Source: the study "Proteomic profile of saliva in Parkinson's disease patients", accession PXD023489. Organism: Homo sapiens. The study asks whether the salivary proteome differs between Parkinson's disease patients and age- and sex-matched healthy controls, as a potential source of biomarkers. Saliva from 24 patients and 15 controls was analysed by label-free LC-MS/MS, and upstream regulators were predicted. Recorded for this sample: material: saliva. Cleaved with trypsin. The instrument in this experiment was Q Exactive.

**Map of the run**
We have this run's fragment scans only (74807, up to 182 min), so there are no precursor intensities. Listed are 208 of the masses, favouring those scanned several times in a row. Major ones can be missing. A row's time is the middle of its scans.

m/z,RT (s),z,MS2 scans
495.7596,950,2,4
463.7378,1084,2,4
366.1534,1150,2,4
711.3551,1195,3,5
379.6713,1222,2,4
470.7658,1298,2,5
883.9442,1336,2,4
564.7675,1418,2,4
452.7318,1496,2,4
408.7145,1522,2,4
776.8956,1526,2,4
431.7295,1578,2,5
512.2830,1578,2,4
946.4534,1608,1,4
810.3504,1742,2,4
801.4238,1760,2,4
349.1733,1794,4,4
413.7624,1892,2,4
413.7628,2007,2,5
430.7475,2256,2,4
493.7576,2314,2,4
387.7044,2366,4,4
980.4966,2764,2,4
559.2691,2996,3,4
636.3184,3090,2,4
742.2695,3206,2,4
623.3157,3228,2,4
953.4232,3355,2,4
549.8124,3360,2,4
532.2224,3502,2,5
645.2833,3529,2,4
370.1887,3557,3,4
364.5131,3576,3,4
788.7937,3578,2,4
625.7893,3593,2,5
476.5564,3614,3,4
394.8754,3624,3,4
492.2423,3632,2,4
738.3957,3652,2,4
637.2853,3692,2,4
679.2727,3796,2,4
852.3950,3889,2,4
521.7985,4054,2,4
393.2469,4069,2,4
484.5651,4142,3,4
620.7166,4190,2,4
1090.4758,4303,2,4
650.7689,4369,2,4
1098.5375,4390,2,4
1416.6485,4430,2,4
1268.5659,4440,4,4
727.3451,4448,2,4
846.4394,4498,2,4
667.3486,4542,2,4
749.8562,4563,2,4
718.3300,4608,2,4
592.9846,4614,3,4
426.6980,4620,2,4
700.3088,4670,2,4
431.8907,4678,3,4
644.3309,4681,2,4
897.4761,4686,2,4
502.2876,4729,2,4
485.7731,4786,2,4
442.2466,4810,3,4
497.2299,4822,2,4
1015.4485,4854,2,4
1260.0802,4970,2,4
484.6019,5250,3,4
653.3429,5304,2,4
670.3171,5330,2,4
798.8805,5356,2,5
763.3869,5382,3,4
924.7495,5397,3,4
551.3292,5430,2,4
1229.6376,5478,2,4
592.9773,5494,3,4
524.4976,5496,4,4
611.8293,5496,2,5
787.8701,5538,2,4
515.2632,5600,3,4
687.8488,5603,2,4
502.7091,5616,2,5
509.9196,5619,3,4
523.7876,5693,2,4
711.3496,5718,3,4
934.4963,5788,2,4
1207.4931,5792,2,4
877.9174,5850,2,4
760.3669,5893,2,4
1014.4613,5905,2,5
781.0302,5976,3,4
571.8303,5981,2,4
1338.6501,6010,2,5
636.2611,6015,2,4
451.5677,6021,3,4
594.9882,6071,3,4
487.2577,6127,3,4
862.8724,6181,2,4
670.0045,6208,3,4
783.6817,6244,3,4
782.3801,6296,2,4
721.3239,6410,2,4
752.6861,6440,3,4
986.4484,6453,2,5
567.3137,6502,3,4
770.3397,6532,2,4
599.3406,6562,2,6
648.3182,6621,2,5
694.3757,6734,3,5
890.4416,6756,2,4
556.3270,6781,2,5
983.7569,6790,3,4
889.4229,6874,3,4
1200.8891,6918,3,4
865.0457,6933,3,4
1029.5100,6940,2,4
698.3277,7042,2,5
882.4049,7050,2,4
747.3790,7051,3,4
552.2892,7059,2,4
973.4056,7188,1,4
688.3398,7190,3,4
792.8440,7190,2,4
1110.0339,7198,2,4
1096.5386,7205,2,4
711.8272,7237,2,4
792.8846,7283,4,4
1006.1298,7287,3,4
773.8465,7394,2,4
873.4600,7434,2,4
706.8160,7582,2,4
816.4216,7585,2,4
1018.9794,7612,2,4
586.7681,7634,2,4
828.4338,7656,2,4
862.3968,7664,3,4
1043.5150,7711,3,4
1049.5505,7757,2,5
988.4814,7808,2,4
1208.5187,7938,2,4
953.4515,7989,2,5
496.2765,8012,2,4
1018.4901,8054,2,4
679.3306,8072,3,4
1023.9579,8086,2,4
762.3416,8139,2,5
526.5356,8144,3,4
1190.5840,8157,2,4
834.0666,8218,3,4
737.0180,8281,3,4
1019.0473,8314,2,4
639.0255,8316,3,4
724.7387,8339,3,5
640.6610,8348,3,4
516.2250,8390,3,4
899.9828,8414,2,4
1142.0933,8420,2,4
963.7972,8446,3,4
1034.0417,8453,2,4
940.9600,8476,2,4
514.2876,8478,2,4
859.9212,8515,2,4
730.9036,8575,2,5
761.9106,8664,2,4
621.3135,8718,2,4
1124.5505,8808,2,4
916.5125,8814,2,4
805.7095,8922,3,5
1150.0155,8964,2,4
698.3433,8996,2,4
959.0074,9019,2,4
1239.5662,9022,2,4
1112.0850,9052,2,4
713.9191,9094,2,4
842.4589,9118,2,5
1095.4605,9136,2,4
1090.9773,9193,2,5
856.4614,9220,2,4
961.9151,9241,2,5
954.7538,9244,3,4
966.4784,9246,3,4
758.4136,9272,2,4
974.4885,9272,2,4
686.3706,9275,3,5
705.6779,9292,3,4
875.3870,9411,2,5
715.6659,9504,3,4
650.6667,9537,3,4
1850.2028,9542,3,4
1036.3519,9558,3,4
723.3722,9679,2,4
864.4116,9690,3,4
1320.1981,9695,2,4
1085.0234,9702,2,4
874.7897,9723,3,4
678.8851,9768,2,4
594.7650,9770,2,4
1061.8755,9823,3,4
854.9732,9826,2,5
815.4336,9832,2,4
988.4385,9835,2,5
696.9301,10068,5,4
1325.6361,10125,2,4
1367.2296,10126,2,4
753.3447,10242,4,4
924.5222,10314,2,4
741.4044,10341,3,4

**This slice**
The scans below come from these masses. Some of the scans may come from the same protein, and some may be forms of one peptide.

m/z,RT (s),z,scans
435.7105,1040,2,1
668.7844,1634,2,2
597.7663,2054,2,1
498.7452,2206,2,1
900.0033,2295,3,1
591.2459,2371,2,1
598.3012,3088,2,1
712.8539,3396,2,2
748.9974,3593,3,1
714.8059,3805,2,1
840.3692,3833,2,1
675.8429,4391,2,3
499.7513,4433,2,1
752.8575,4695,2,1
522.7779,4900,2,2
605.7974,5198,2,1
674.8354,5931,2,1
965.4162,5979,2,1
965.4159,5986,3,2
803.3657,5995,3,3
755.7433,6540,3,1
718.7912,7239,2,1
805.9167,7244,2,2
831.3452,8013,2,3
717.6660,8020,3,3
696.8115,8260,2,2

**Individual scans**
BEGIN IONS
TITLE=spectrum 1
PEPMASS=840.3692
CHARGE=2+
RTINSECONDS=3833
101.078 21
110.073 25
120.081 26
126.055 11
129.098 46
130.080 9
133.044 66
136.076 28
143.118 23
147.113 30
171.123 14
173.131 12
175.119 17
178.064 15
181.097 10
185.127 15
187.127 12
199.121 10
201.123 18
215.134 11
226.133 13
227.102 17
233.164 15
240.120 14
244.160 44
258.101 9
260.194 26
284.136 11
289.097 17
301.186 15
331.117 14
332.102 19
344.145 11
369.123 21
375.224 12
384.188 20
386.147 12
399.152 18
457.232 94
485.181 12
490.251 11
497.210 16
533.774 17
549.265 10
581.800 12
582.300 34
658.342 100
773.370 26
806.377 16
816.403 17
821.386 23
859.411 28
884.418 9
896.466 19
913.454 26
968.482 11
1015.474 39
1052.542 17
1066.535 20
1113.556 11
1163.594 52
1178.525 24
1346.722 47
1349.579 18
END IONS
Peptide call: GLC(cam)GNYNQDPADDLK 99%
Peaks accounted for: y6 = 658.342 | imm C(cam) = 133.044 | y9 = 1015.474 | y1 = 147.113 | imm Y = 136.076 | y2 = 260.194 | y7 = 773.370 | y10 = 1178.525 | a2 = 143.118 | internal-C(cam)GN = 332.102 | y12 = 1349.579 | internal-DPAD = 399.152 | y3 = 375.224 | b5-NH3 = 485.181 | y4 = 490.251 | internal-DDL = 344.145

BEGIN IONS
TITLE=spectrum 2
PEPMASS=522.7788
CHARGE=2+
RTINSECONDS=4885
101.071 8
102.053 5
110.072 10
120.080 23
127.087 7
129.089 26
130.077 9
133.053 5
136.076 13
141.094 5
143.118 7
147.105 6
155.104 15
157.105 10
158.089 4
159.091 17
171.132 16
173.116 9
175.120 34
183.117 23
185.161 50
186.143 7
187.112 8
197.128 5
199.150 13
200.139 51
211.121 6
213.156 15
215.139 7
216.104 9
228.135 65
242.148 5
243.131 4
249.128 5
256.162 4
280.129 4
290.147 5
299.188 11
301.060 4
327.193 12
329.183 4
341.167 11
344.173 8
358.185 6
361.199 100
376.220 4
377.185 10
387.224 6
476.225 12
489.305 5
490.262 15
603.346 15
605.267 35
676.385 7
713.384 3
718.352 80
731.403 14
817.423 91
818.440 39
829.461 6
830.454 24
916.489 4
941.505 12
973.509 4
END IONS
Peptide call: AGVVIEDWR 99%
Peaks accounted for: y2 = 361.199 | y6 = 817.423 | y5 = 718.352 | b3 = 228.135 | a3 = 200.139 | y4 = 605.267 | y1 = 175.120 | imm W = 159.091 | y3 = 476.225 | a2 = 101.071 | y2-NH3 = 344.173 | y7 = 916.489 | y8 = 973.509

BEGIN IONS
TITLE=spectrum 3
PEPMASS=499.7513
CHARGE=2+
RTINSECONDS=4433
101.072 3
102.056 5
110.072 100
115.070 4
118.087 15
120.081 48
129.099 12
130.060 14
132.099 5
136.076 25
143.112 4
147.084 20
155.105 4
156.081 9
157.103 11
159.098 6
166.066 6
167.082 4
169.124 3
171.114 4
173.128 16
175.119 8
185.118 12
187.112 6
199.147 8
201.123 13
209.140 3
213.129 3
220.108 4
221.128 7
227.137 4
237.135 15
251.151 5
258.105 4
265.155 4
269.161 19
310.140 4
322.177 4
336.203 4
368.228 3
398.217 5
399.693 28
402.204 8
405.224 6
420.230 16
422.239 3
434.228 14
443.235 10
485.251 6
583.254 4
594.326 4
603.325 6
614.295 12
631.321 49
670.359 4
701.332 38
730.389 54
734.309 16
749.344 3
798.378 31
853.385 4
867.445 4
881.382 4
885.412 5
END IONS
Peptide call: LSPSEYFR 99%
Peaks accounted for: imm F = 120.081 | y5 = 701.332 | y6 = 798.378 | y6++ = 399.693 | imm Y = 136.076 | a2 = 173.128 | b2 = 201.123 | y4 = 614.295 | y1 = 175.119 | y3 = 485.251 | imm E = 102.056 | y7 = 885.412

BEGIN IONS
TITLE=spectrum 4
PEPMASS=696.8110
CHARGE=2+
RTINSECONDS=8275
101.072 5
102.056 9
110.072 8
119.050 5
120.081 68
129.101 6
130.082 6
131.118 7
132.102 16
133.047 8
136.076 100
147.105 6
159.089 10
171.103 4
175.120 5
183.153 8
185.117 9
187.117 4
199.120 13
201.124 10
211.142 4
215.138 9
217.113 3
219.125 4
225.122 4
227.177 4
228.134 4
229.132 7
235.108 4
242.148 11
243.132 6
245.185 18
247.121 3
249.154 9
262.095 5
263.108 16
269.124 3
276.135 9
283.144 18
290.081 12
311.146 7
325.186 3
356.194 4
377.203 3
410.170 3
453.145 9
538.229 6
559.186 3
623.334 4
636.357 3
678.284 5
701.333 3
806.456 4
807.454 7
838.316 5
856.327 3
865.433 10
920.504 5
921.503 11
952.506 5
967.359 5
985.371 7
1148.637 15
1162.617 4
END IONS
Peptide call: FDFQGTC(cam)EYLL 90%
Peaks accounted for: imm Y = 136.076 | imm F = 120.081 | y2 = 245.185 | y1 = 132.102 | internal-C(cam)E = 290.081 | imm E = 102.056 | internal-FQ = 276.135 | internal-C(cam)EY = 453.145 | b8 = 985.371 | b4 = 538.229 | b8-H2O = 967.359 | b6-H2O = 678.284 | imm Q = 101.072 | b7-H2O = 838.316 | a2 = 235.108 | y2-H2O = 227.177 | b7 = 856.327 | b3 = 410.170

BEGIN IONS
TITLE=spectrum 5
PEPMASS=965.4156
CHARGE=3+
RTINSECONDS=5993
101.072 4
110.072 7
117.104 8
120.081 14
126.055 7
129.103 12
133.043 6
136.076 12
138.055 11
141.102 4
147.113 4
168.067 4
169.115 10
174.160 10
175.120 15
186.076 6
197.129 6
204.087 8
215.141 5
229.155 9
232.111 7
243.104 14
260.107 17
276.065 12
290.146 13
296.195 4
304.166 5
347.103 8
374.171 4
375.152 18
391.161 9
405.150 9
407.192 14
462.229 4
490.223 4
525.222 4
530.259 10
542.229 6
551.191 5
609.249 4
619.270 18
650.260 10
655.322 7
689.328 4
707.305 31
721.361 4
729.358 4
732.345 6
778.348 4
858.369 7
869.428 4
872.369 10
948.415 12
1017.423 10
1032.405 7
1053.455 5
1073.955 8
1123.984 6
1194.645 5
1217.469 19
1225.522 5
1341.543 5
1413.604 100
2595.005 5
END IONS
Peptide call: VC(cam)DAGFVLSGDTC(cam)VPVGQC(cam)GC(cam)LHDDR 90%
Peaks accounted for: y12 = 1413.604 | y12++ = 707.305 | y10 = 1217.469 | b2 = 260.107 | y1 = 175.120 | imm F = 120.081 | y2 = 290.146 | internal-C(cam)D = 276.065 | y7 = 872.369 | b6 = 650.260 | internal-DAGF = 391.161 | internal-C(cam)DA = 347.103 | imm H = 110.072 | y8 = 1032.405 | a2 = 232.111 | y5 = 655.322 | imm C(cam) = 133.043 | y4 = 542.229 | internal-VP = 197.129 | internal-GFV = 304.166 | internal-VPV = 296.195 | imm Q = 101.072 | y10++ = 609.249

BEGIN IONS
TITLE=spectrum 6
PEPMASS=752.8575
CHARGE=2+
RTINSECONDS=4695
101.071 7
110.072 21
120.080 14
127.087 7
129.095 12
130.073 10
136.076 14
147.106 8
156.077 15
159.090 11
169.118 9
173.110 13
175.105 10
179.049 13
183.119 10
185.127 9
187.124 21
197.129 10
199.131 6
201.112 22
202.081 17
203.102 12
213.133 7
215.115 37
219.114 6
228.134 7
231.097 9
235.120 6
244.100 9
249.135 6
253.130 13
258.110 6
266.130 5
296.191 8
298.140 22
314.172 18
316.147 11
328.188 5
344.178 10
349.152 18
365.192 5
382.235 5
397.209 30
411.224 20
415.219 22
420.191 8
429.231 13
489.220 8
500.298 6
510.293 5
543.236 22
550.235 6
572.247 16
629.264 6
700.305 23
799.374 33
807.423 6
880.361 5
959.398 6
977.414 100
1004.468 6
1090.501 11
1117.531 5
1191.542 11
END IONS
Peptide call: VDVTLPSSYHGAVC(cam) 99%
Peaks accounted for: y9 = 977.414 | b4-H2O = 397.209 | b4 = 415.219 | y5 = 543.236 | imm H = 110.072 | b3 = 314.172 | y3 = 349.152 | internal-PSSYH = 572.247 | imm Y = 136.076 | y1 = 179.049 | y10 = 1090.501 | y11 = 1191.542 | internal-GAV = 228.134 | internal-PSSYHG = 629.264 | y9-H2O = 959.398 | internal-HGAV = 365.192 | y8 = 880.361 | b5-H2O = 510.293

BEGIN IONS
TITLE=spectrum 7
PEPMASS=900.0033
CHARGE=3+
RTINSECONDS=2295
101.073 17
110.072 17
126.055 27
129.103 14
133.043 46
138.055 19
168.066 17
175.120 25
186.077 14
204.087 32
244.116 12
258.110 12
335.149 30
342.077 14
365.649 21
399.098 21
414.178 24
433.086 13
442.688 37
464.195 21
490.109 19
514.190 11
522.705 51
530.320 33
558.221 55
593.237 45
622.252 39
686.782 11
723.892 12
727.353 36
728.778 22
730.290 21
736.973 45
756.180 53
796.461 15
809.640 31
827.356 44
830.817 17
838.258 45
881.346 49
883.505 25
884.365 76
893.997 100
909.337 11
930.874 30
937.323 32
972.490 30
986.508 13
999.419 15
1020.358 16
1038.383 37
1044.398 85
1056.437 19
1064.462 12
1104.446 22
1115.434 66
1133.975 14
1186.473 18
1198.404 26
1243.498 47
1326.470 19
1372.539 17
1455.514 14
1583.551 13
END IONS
Peptide call: C(pyrocam)EC(cam)GPGGHVTC(cam)QEGAAC(cam)GPHEEC(cam)R 75%
Peaks accounted for: precursor-H2O+++ = 893.997 | y8 = 1044.398 | y7 = 884.365 | y9 = 1115.434 | y9++ = 558.221 | y8++ = 522.705 | y15++ = 881.346 | y11 = 1243.498 | imm C(cam) = 133.043 | y4 = 593.237 | b8 = 838.258 | y6 = 827.356 | y11++ = 622.252 | b10 = 1038.383 | y7++ = 442.688 | b9 = 937.323 | y2 = 335.149 | y16++ = 930.874 | b11 = 1198.404 | y1 = 175.120 | y6++ = 414.178 | y3 = 464.195 | y5++ = 365.649 | y5 = 730.290 | b4 = 490.109 | y19++ = 1056.437 | b12 = 1326.470 | y10 = 1186.473 | y14++ = 830.817 | y12 = 1372.539 | imm H = 110.072 | b10-H2O = 1020.358 | y17++ = 999.419 | b13 = 1455.514 | b3 = 433.086 | b15 = 1583.551 | internal-QE = 258.110 | y12++ = 686.782 | a9 = 909.337 | y8-NH3++ = 514.190

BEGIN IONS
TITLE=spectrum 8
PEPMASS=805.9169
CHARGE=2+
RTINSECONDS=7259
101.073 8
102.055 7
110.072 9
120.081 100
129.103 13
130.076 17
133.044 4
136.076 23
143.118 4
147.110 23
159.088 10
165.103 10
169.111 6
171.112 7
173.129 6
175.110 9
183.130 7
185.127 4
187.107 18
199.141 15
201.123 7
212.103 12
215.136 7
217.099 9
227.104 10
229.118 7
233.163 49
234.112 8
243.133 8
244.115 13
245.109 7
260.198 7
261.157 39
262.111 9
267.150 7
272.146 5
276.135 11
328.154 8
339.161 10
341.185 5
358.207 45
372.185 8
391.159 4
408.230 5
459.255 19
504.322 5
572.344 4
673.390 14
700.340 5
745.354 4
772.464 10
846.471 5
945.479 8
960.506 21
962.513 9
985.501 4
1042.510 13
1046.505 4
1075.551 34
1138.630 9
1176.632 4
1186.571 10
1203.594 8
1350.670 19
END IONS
Peptide call: IFFQDGMVTLTPNK 99%
Peaks accounted for: imm F = 120.081 | a2 = 233.163 | y3 = 358.207 | b2 = 261.157 | y10 = 1075.551 | y1 = 147.110 | y9 = 960.506 | b12 = 1350.670 | y4 = 459.255 | y6 = 673.390 | y1-H2O = 129.103 | internal-PN = 212.103 | internal-FQ = 276.135 | y11-NH3 = 1186.571 | y7 = 772.464 | y11 = 1203.594 | internal-VT = 201.123 | internal-VT-CO = 173.129 | y3-NH3 = 341.185 | b3 = 408.230 | y5 = 572.344 | internal-FQD = 391.159

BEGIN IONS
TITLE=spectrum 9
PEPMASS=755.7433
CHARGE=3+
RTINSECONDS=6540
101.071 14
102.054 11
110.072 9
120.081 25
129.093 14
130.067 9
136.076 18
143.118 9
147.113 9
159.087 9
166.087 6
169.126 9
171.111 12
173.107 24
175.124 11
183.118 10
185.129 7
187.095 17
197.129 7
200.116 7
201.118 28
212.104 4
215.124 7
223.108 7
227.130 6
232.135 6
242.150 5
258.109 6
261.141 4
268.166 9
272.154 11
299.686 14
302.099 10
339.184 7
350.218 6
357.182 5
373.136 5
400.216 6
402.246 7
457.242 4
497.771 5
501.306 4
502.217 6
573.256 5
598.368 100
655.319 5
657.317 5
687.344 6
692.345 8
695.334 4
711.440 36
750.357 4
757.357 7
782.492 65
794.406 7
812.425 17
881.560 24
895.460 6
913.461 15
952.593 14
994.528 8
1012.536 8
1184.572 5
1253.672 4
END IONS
Peptide call: SLAQGQQVTVDGEAVALPVAVGR 99%
Peaks accounted for: y6 = 598.368 | y8 = 782.492 | y7 = 711.440 | b2 = 201.118 | y9 = 881.560 | b8 = 812.425 | b9 = 913.461 | imm Q = 101.071 | y10 = 952.593 | y6++ = 299.686 | internal-AV = 171.111 | imm E = 102.054 | b3 = 272.154 | internal-DGE = 302.099 | internal-AV-CO = 143.118 | internal-PVA = 268.166 | b10 = 1012.536 | b10-H2O = 994.528 | b8-H2O = 794.406 | internal-LA = 185.129 | internal-PV = 197.129 | y4 = 402.246 | internal-GEA = 258.109 | b9-H2O = 895.460 | b4 = 400.216 | b12 = 1184.572 | internal-AVA = 242.150 | internal-DGEA = 373.136 | b7-H2O = 695.334 | y13 = 1253.672 | y5 = 501.306 | b5 = 457.242

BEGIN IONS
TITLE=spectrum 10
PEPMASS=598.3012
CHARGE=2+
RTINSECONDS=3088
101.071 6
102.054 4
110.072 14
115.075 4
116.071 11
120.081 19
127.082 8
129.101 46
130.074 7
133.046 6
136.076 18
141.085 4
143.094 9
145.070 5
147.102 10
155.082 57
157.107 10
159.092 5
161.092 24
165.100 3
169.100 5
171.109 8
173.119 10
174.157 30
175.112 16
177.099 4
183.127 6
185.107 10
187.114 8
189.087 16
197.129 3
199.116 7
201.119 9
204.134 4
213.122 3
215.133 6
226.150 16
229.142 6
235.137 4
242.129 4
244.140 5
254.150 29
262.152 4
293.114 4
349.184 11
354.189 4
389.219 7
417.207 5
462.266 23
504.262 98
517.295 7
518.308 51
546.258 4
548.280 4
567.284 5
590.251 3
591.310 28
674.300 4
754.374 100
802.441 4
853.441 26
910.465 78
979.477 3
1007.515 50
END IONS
Peptide call: TSPGVYELSSR 99%
Peaks accounted for: y6 = 754.374 | y9++ = 504.262 | y8 = 910.465 | internal-PG = 155.082 | y9 = 1007.515 | internal-PGV = 254.150 | y5 = 591.310 | y7 = 853.441 | a2 = 161.092 | y4 = 462.266 | imm Y = 136.076 | b2 = 189.087 | y3 = 349.184 | y1-H2O = 157.107 | y2-H2O = 244.140 | internal-PGVYE = 546.258 | y2 = 262.152 | imm E = 102.054 | internal-YE = 293.114

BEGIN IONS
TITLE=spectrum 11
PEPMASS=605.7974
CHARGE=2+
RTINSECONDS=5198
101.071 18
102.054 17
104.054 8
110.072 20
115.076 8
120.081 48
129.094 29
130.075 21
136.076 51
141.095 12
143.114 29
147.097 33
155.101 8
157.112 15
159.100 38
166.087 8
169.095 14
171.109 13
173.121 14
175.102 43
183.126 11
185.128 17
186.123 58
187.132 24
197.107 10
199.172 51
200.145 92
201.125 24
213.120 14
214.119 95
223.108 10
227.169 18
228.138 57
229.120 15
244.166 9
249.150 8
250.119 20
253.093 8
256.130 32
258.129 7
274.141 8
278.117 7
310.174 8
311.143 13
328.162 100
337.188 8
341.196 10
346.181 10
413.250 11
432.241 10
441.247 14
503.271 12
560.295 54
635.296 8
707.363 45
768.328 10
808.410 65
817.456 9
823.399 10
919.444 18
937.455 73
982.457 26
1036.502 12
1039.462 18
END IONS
Peptide call: SSVETFGAAWR 99%
Peaks accounted for: y8 = 937.455 | y7 = 808.410 | y5 = 560.295 | imm F = 120.081 | y6 = 707.363 | b3-H2O = 256.130 | y8-H2O = 919.444 | imm E = 102.054 | y4 = 503.271 | y3 = 432.241 | b3 = 274.141

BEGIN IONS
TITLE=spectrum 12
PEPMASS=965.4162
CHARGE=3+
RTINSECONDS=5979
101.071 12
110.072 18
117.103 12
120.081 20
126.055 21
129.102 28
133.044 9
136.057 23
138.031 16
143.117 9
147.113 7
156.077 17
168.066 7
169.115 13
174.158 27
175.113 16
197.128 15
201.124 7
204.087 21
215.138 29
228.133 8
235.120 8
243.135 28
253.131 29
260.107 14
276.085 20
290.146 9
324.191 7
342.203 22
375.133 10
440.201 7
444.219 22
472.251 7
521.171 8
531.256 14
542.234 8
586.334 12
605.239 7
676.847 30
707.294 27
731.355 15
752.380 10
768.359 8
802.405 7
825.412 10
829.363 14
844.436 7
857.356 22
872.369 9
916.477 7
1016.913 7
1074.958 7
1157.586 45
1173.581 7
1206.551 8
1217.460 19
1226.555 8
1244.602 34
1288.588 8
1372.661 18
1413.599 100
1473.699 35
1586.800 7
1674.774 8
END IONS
Same precursor as scan 5 and at about the same time. Shared peaks include scan 5's b2, y2, y4, y7, y12 and y12++.
Peptide call: VC(cam)DAGFVLSGDTC(cam)VPVGQC(cam)GC(cam)LHDDR 90%
Peaks accounted for: y12 = 1413.599 | y12++ = 707.294 | imm F = 120.081 | imm H = 110.072 | b2 = 260.107 | imm Q = 101.071 | b3 = 375.133 | y2 = 290.146 | y7 = 872.369 | imm C(cam) = 133.044 | y4 = 542.234 | y18++ = 1016.913

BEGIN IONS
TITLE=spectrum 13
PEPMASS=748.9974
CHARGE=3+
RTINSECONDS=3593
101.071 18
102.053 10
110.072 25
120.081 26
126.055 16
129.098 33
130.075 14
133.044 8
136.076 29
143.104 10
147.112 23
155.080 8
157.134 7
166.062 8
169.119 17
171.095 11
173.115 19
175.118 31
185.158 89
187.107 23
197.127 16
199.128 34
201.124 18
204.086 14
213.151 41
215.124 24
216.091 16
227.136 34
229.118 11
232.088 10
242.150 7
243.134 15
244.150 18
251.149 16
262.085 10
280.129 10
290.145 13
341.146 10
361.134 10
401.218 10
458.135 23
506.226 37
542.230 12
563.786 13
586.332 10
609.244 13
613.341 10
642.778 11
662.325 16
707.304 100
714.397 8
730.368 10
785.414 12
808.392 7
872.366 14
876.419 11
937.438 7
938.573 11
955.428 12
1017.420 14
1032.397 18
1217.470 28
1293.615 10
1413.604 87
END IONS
Against scan 5, this peptide measures about 649.25 Da lighter. The peaks in common include scan 5's y2, y4, y7, y8, y10, y10++, y12 and y12++.
Peptide call: VLSGDTC(cam)VPVGQC(cam)GC(cam)LHDDR 90%
Peaks accounted for: y12++ = 707.304 | y12 = 1413.604 | y1 = 175.118 | y10 = 1217.470 | imm H = 110.072 | imm Q = 101.071 | y8 = 1032.397 | y7 = 872.366 | y10++ = 609.244 | y2 = 290.145 | y4 = 542.230 | internal-SGDT = 361.134 | imm C(cam) = 133.044

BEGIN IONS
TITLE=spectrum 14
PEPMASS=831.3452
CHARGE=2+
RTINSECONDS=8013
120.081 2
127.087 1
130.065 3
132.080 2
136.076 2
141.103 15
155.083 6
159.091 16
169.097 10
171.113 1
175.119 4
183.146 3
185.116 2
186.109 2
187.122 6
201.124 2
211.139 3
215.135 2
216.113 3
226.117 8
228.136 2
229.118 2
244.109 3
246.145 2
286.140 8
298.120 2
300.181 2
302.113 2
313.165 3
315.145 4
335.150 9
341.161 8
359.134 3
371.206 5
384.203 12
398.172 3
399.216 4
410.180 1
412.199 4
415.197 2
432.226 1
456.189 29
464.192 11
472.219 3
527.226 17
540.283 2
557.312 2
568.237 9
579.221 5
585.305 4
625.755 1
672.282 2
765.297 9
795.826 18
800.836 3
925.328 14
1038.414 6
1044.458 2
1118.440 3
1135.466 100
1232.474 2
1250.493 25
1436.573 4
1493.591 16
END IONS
Peptide call: APGWDPLC(cam)WDEC(cam)R 99%
Peaks accounted for: y8 = 1135.466 | internal-PGWD = 456.189 | y9 = 1250.493 | y12++ = 795.826 | b5 = 527.226 | y11 = 1493.591 | imm W = 159.091 | a2 = 141.103 | y6 = 925.328 | a4 = 384.203 | y3 = 464.192 | b2 = 169.097 | y2 = 335.150 | y5 = 765.297 | y8++ = 568.237 | b3 = 226.117 | internal-PGW = 341.161 | y7 = 1038.414 | internal-PG = 155.083 | y4 = 579.221 | b4 = 412.199 | y10 = 1436.573 | y1 = 175.119 | internal-GW = 244.109 | y8-NH3 = 1118.440 | internal-GWD = 359.134 | internal-GW-CO = 216.113 | internal-PLC(cam)WD = 672.282 | y9-H2O = 1232.474 | internal-WD = 302.113 | internal-PG-CO = 127.087 | y9++ = 625.755

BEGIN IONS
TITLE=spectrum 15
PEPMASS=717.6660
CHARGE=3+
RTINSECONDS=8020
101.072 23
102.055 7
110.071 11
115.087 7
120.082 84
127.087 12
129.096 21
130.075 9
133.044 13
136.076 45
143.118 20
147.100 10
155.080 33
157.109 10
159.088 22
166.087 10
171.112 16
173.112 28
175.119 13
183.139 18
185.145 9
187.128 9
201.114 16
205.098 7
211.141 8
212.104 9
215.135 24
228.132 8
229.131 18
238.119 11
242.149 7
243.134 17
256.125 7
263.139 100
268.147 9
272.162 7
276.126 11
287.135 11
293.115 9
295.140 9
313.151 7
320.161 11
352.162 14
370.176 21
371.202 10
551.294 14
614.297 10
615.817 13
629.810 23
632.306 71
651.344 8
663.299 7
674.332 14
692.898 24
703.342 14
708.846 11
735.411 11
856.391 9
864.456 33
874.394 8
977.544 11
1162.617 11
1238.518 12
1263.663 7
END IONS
Peptide call: LEQYEGPGFC(cam)GPLAPGTGGPF 90%
Peaks accounted for: y2 = 263.139 | imm F = 120.082 | y7 = 632.306 | imm Y = 136.076 | imm Q = 101.072 | b2 = 243.134 | y8 = 703.342 | imm C(cam) = 133.044 | b11 = 1238.518 | y3 = 320.161 | y1 = 166.087 | y7-H2O = 614.297 | b8-H2O = 856.391 | internal-GPG = 212.104 | b8 = 874.394 | imm E = 102.055 | b5 = 663.299 | internal-PGTG = 313.151

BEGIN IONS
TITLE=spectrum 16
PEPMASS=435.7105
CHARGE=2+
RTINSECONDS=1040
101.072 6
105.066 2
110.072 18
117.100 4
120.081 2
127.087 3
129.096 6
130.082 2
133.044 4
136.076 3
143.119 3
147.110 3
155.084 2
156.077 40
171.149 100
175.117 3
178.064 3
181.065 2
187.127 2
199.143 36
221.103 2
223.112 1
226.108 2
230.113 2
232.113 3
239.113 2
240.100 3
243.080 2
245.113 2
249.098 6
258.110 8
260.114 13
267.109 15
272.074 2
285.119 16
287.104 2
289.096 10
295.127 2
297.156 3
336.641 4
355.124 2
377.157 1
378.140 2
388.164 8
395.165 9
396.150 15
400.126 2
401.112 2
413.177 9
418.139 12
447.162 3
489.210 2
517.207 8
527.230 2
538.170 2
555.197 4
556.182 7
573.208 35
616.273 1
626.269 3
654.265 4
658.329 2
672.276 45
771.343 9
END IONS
Peptide call: VVVC(cam)QEH 99%
Peaks accounted for: a2 = 171.149 | y5 = 672.276 | y1 = 156.077 | b2 = 199.143 | y4 = 573.208 | imm H = 110.072 | y2 = 285.119 | y3-NH3 = 396.150 | y2-H2O = 267.109 | internal-C(cam)QE = 418.139 | internal-C(cam)Q = 289.096 | y3 = 413.177 | y6 = 771.343 | y3-H2O = 395.165 | internal-VC(cam)QE = 517.207 | internal-VC(cam)Q = 388.164 | internal-QE = 258.110 | y4-NH3 = 556.182 | imm C(cam) = 133.044 | y4-H2O = 555.197 | y5-H2O = 654.265 | y5++ = 336.641 | internal-C(cam)QE-H2O = 400.126 | y4++ = 287.104 | internal-QE-CO = 230.113

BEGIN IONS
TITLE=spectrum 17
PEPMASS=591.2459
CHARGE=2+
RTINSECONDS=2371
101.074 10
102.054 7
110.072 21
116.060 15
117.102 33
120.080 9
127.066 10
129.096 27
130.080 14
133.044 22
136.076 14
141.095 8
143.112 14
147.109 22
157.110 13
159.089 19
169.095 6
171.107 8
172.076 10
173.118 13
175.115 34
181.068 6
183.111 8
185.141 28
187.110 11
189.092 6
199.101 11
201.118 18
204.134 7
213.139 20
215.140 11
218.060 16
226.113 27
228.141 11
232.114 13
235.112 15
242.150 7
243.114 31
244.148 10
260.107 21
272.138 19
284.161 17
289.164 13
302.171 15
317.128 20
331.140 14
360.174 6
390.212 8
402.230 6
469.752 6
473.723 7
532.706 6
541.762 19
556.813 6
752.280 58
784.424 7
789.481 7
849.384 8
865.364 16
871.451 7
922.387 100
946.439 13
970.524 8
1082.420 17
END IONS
Peptide call: VC(cam)GLC(cam)GNMDR 75%
Peaks accounted for: y8 = 922.387 | y6 = 752.280 | imm C(cam) = 133.044 | b2 = 260.107 | b3 = 317.128 | y2-H2O = 272.138 | y9 = 1082.420 | y7 = 865.364 | a2 = 232.114 | y1-H2O = 157.110 | y9-H2O++ = 532.706

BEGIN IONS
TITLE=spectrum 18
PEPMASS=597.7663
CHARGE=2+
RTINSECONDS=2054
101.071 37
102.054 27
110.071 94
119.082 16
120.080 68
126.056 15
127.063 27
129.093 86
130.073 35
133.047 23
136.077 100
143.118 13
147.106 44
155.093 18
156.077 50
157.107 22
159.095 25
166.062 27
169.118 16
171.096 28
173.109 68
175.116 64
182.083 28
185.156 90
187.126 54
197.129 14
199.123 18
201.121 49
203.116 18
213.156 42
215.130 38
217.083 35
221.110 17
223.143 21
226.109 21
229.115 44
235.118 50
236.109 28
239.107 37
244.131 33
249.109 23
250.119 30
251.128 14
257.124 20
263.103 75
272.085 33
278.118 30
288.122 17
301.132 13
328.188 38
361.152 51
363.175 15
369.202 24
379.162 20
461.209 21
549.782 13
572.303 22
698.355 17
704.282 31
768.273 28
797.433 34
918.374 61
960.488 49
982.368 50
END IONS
Peptide call: VLDVC(cam)M(ox)GGGDR 65%
Peaks accounted for: y1 = 175.116 | y9-CH4SO = 918.374 | y9 = 982.368 | b2 = 213.156 | b3 = 328.188 | y7 = 768.273 | y1-H2O = 157.107 | y5 = 461.209

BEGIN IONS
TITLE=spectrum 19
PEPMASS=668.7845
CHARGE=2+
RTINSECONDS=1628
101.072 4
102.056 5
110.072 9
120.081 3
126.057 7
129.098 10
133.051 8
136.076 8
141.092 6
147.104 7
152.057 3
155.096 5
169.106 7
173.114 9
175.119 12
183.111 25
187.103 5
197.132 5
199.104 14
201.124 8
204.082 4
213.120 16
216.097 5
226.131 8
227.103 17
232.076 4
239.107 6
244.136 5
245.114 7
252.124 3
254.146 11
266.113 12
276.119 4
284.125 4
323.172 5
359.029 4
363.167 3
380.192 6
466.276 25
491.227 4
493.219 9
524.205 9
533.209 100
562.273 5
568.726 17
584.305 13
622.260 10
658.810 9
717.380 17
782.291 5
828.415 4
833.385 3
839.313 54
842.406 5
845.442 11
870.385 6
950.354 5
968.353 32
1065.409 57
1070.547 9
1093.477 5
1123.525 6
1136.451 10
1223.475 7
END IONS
Peptide call: LSAPEGC(cam)ESAC(cam)R 99%
Peaks accounted for: y9++ = 533.209 | y9 = 1065.409 | y7 = 839.313 | y8 = 968.353 | b2-H2O = 183.111 | internal-PE = 227.103 | y10++ = 568.726 | internal-PEG-H2O = 266.113 | y1 = 175.119 | y10 = 1136.451 | y5 = 622.260 | y4 = 493.219 | y9-H2O++ = 524.205 | b2 = 201.124 | y11 = 1223.475 | y6 = 782.291 | y8-H2O = 950.354 | imm E = 102.056 | internal-AC(cam)-CO = 204.082 | internal-PEG = 284.125 | internal-AC(cam) = 232.076

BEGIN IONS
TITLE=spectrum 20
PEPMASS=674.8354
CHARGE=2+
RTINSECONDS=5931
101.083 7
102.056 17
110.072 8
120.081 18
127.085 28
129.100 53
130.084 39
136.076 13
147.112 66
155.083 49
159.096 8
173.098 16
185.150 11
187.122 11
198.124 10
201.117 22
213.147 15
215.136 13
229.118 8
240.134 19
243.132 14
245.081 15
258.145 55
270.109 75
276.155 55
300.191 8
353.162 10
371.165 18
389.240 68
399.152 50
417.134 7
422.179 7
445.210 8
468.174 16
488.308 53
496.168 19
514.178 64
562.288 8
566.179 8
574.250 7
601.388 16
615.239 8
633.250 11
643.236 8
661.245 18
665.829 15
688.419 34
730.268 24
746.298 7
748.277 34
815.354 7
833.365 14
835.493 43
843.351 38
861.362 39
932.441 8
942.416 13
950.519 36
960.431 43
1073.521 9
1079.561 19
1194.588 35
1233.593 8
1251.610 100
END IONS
Peptide call: PGDEDFSIVLEK 99%
Peaks accounted for: y11 = 1251.610 | b3 = 270.109 | y3 = 389.240 | y1 = 147.112 | b5 = 514.178 | y2-H2O = 258.145 | y2 = 276.155 | y4 = 488.308 | b4 = 399.152 | b2 = 155.083 | y7 = 835.493 | b9 = 960.431 | b8 = 861.362 | y1-NH3 = 130.084 | b8-H2O = 843.351 | y8 = 950.519 | y10 = 1194.588 | y6 = 688.419 | b7 = 748.277 | a2 = 127.085 | b7-H2O = 730.268 | y9 = 1079.561 | b5-H2O = 496.168 | imm F = 120.081 | b6 = 661.245 | imm E = 102.056 | y5 = 601.388 | precursor-H2O++ = 665.829 | internal-LE = 243.132 | a8 = 833.365 | b9-H2O = 942.416 | a6 = 633.250 | b10 = 1073.521 | internal-SIV = 300.191 | y11-H2O = 1233.593 | a9 = 932.441 | b6-H2O = 643.236

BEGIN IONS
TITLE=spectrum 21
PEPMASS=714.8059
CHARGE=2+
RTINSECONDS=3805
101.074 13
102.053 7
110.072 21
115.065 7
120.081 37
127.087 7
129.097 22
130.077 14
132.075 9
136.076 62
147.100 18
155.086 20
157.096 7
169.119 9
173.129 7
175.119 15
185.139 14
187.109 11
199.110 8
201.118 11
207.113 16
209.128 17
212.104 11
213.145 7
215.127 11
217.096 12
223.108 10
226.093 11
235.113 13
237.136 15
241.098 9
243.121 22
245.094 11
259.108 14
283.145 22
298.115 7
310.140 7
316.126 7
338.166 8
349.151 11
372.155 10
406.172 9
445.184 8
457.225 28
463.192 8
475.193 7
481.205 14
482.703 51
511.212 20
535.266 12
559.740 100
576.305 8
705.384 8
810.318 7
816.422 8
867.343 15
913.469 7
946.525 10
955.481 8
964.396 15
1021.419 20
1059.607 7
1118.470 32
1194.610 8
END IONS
Peptide call: FYPGPGC(cam)DSLC(cam)R 99%
Peaks accounted for: y10++ = 559.740 | imm Y = 136.076 | y8++ = 482.703 | imm F = 120.081 | y10 = 1118.470 | a2 = 283.145 | y9++ = 511.212 | y9 = 1021.419 | y7 = 867.343 | y8 = 964.396 | y1 = 175.119 | y4 = 535.266 | internal-GPG = 212.104 | y6 = 810.318

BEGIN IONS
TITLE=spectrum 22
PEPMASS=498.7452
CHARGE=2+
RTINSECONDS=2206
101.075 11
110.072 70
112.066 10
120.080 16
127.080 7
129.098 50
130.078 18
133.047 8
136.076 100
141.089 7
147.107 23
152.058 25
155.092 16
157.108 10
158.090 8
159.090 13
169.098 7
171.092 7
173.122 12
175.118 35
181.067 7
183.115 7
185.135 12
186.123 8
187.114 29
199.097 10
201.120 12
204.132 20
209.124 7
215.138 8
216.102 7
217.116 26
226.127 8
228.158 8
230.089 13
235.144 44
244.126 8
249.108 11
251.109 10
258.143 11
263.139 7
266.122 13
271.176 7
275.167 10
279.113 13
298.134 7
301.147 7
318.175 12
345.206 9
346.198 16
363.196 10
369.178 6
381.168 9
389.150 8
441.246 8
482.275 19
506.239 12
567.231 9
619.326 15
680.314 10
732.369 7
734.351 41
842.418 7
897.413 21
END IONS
Peptide call: VYDLC(cam)AQK 90%
Peaks accounted for: imm Y = 136.076 | a2 = 235.144 | y6 = 734.351 | y7 = 897.413 | y5 = 619.326 | y4 = 506.239 | y2-NH3 = 258.143 | internal-DLC(cam) = 389.150 | b2 = 263.139

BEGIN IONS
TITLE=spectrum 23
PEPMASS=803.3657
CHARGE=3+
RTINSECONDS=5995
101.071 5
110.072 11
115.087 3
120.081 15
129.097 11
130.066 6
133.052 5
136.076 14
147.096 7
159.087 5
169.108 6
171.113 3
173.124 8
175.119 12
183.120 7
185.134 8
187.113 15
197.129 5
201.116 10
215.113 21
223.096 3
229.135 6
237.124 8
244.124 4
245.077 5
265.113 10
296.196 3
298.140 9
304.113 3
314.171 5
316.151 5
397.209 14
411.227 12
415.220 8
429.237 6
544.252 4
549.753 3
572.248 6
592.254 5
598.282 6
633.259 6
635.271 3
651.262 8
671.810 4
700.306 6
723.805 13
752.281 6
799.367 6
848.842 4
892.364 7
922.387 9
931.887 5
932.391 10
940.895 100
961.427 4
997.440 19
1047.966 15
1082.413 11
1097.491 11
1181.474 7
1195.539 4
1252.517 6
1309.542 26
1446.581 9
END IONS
Relative to scan 6, the neutral mass is about 903.37 Da heavier. Recurring here: that scan's b3 and b4. Moved by the same mass: that scan's y1 to 1082.413 (y9 here), y3 to 1252.517 (y11 here), y5 to 1446.581 (y13 here).
Peptide call: VDVTLPSSYHGAVC(cam)GLC(cam)GNMDR 99%
Peaks accounted for: y17++ = 940.895 | y12 = 1309.542 | y18++ = 997.440 | y19++ = 1047.966 | imm Y = 136.076 | b4-H2O = 397.209 | y13++ = 723.805 | y1 = 175.119 | y20++ = 1097.491 | y9 = 1082.413 | imm H = 110.072 | y17-NH3++ = 932.391 | y8 = 922.387 | y13 = 1446.581 | internal-DVT-H2O = 298.140 | b4 = 415.220 | y16++ = 892.364 | y10 = 1181.474 | internal-PSSYH = 572.248 | y11 = 1252.517 | internal-DVTL = 429.237 | y6 = 752.281 | internal-DVT = 316.151 | b3 = 314.171 | y5 = 592.254 | y17-H2O++ = 931.887 | y15++ = 848.842 | internal-AV = 171.113

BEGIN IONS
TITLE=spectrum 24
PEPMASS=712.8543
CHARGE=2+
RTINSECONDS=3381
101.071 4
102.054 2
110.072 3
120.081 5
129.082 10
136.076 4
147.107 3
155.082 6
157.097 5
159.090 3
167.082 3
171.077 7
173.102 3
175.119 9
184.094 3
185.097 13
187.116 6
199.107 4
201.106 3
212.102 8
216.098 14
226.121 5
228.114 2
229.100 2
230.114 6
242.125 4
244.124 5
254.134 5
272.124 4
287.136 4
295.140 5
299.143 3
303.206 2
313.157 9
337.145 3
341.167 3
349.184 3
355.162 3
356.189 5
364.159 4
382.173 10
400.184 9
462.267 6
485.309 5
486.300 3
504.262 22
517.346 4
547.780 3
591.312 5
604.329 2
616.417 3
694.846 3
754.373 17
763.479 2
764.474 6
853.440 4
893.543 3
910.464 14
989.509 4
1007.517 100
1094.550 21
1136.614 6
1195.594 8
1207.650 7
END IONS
Against scan 10, this peptide measures about 229.11 Da heavier. Shared peaks include that scan's y3, y4, y5, y6, y7, y8, y9 and y9++.
Peptide call: GATTSPGVYELSSR 99%
Peaks accounted for: y9 = 1007.517 | y9++ = 504.262 | y10 = 1094.550 | y6 = 754.373 | y8 = 910.464 | b5-H2O = 400.184 | y1 = 175.119 | y11 = 1195.594 | b3-H2O = 212.102 | y4 = 462.267 | internal-PG = 155.082 | b3 = 230.114 | y5 = 591.312 | internal-GV = 157.097 | imm Y = 136.076 | y9-H2O = 989.509 | a2 = 101.071 | y7 = 853.440 | y3 = 349.184 | y10++ = 547.780 | imm E = 102.054

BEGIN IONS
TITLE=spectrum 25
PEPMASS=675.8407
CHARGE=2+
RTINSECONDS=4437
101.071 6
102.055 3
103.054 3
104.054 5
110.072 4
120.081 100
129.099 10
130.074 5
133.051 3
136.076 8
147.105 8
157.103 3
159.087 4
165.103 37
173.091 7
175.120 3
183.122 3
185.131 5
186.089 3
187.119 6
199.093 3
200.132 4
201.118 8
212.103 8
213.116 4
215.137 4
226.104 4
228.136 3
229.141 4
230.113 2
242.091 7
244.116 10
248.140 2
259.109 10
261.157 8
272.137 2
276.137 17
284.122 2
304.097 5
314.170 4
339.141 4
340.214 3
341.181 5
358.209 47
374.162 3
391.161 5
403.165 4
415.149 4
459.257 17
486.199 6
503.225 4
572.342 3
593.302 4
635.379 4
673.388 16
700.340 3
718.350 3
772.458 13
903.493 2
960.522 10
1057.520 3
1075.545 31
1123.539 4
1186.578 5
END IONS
Compared with scan 8, the neutral mass is about 260.15 Da lighter. Shared peaks include scan 8's y3, y4, y5, y6, y7, y9 and y10.
Peptide call: FQDGMVTLTPNK 99%
Peaks accounted for: imm F = 120.081 | y3 = 358.209 | y10 = 1075.545 | y4 = 459.257 | b2 = 276.137 | y6 = 673.388 | y7 = 772.458 | y9 = 960.522 | b2-NH3 = 259.109 | internal-PN = 212.103 | y2 = 261.157 | imm Q = 101.071 | internal-DGM = 304.097 | y3-NH3 = 341.181 | imm M = 104.054 | b3 = 391.161 | y11-H2O++ = 593.302 | internal-DGMV = 403.165 | y5 = 572.342 | y8 = 903.493 | a2 = 248.140

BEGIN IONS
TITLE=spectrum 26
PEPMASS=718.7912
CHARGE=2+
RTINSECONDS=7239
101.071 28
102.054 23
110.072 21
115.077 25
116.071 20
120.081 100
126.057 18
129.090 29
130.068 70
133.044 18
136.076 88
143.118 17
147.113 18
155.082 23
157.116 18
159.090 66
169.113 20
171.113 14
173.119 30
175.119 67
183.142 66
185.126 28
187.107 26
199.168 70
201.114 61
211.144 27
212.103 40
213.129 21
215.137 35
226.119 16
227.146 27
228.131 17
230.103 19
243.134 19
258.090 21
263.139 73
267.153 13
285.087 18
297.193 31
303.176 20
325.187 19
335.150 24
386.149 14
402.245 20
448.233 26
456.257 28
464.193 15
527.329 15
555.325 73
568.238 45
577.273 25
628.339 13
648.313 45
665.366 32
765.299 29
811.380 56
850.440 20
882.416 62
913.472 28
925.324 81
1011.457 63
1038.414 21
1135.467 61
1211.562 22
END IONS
Compared with scan 14, the neutral mass is about 225.11 Da lighter. The peaks in common include that scan's y1, y2, y3, y5, y6, y7, y8 and y8++.
Peptide call: WDPLC(cam)WDEC(cam)R 99%
Peaks accounted for: y6 = 925.324 | y1 = 175.119 | imm W = 159.090 | y8 = 1135.467 | y8++ = 568.238 | y5 = 765.299 | y2 = 335.150 | imm E = 102.054 | y7 = 1038.414 | imm C(cam) = 133.044 | y3 = 464.193

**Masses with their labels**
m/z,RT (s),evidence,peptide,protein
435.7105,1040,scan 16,VVVC(cam)QEH,FCGBP
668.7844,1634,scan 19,LSAPEGC(cam)ESAC(cam)R,FCGBP
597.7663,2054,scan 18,VLDVC(cam)M(ox)GGGDR (uncertain),"FCGBP, if the peptide is right"
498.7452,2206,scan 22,VYDLC(cam)AQK,FCGBP
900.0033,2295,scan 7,C(pyrocam)EC(cam)GPGGHVTC(cam)QEGAAC(cam)GPHEEC(cam)R (uncertain),"FCGBP, if the peptide is right"
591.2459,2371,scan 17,VC(cam)GLC(cam)GNMDR (uncertain),"FCGBP, if the peptide is right"
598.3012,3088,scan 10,TSPGVYELSSR,FCGBP
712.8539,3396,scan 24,GATTSPGVYELSSR,FCGBP
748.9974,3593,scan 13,VLSGDTC(cam)VPVGQC(cam)GC(cam)LHDDR,FCGBP
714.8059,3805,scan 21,FYPGPGC(cam)DSLC(cam)R,FCGBP
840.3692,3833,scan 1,GLC(cam)GNYNQDPADDLK,FCGBP
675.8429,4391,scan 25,FQDGMVTLTPNK,FCGBP
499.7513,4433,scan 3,LSPSEYFR,FCGBP
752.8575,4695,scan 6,VDVTLPSSYHGAVC(cam),FCGBP
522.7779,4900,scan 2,AGVVIEDWR,FCGBP
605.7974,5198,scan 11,SSVETFGAAWR,FCGBP
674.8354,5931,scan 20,PGDEDFSIVLEK,FCGBP
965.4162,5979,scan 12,VC(cam)DAGFVLSGDTC(cam)VPVGQC(cam)GC(cam)LHDDR,FCGBP
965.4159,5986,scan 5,VC(cam)DAGFVLSGDTC(cam)VPVGQC(cam)GC(cam)LHDDR,FCGBP
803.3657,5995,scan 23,VDVTLPSSYHGAVC(cam)GLC(cam)GNMDR,FCGBP
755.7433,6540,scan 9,SLAQGQQVTVDGEAVALPVAVGR,FCGBP
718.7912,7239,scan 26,WDPLC(cam)WDEC(cam)R,FCGBP
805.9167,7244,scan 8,IFFQDGMVTLTPNK,FCGBP
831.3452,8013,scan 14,APGWDPLC(cam)WDEC(cam)R,FCGBP
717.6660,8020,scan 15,LEQYEGPGFC(cam)GPLAPGTGGPF,FCGBP
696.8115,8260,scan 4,FDFQGTC(cam)EYLL,FCGBP

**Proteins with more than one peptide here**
- Scans 1, 2, 3, 4, 5, 6, 8, 9, 10, 11, 12, 13, 14, 15, 16, 19, 20, 21, 22, 23, 24, 25 and 26: 22 peptides of IgGFc-binding protein (FCGBP, Q9Y6R7). These scans cover residues 1799-1820, 1846-1858, 1869-1889, 1933-1941, 2209-2223, 2357-2368, 2372-2397, 2405-2416, 2817-2823, 3289-3299, 4890-4901, 4920-4942, 5006-5016, 5067-5074, 5077-5084, 5251-5264 and 5296-5309 of its 5405 residues. Scans 7, 17 and 18 may belong here too.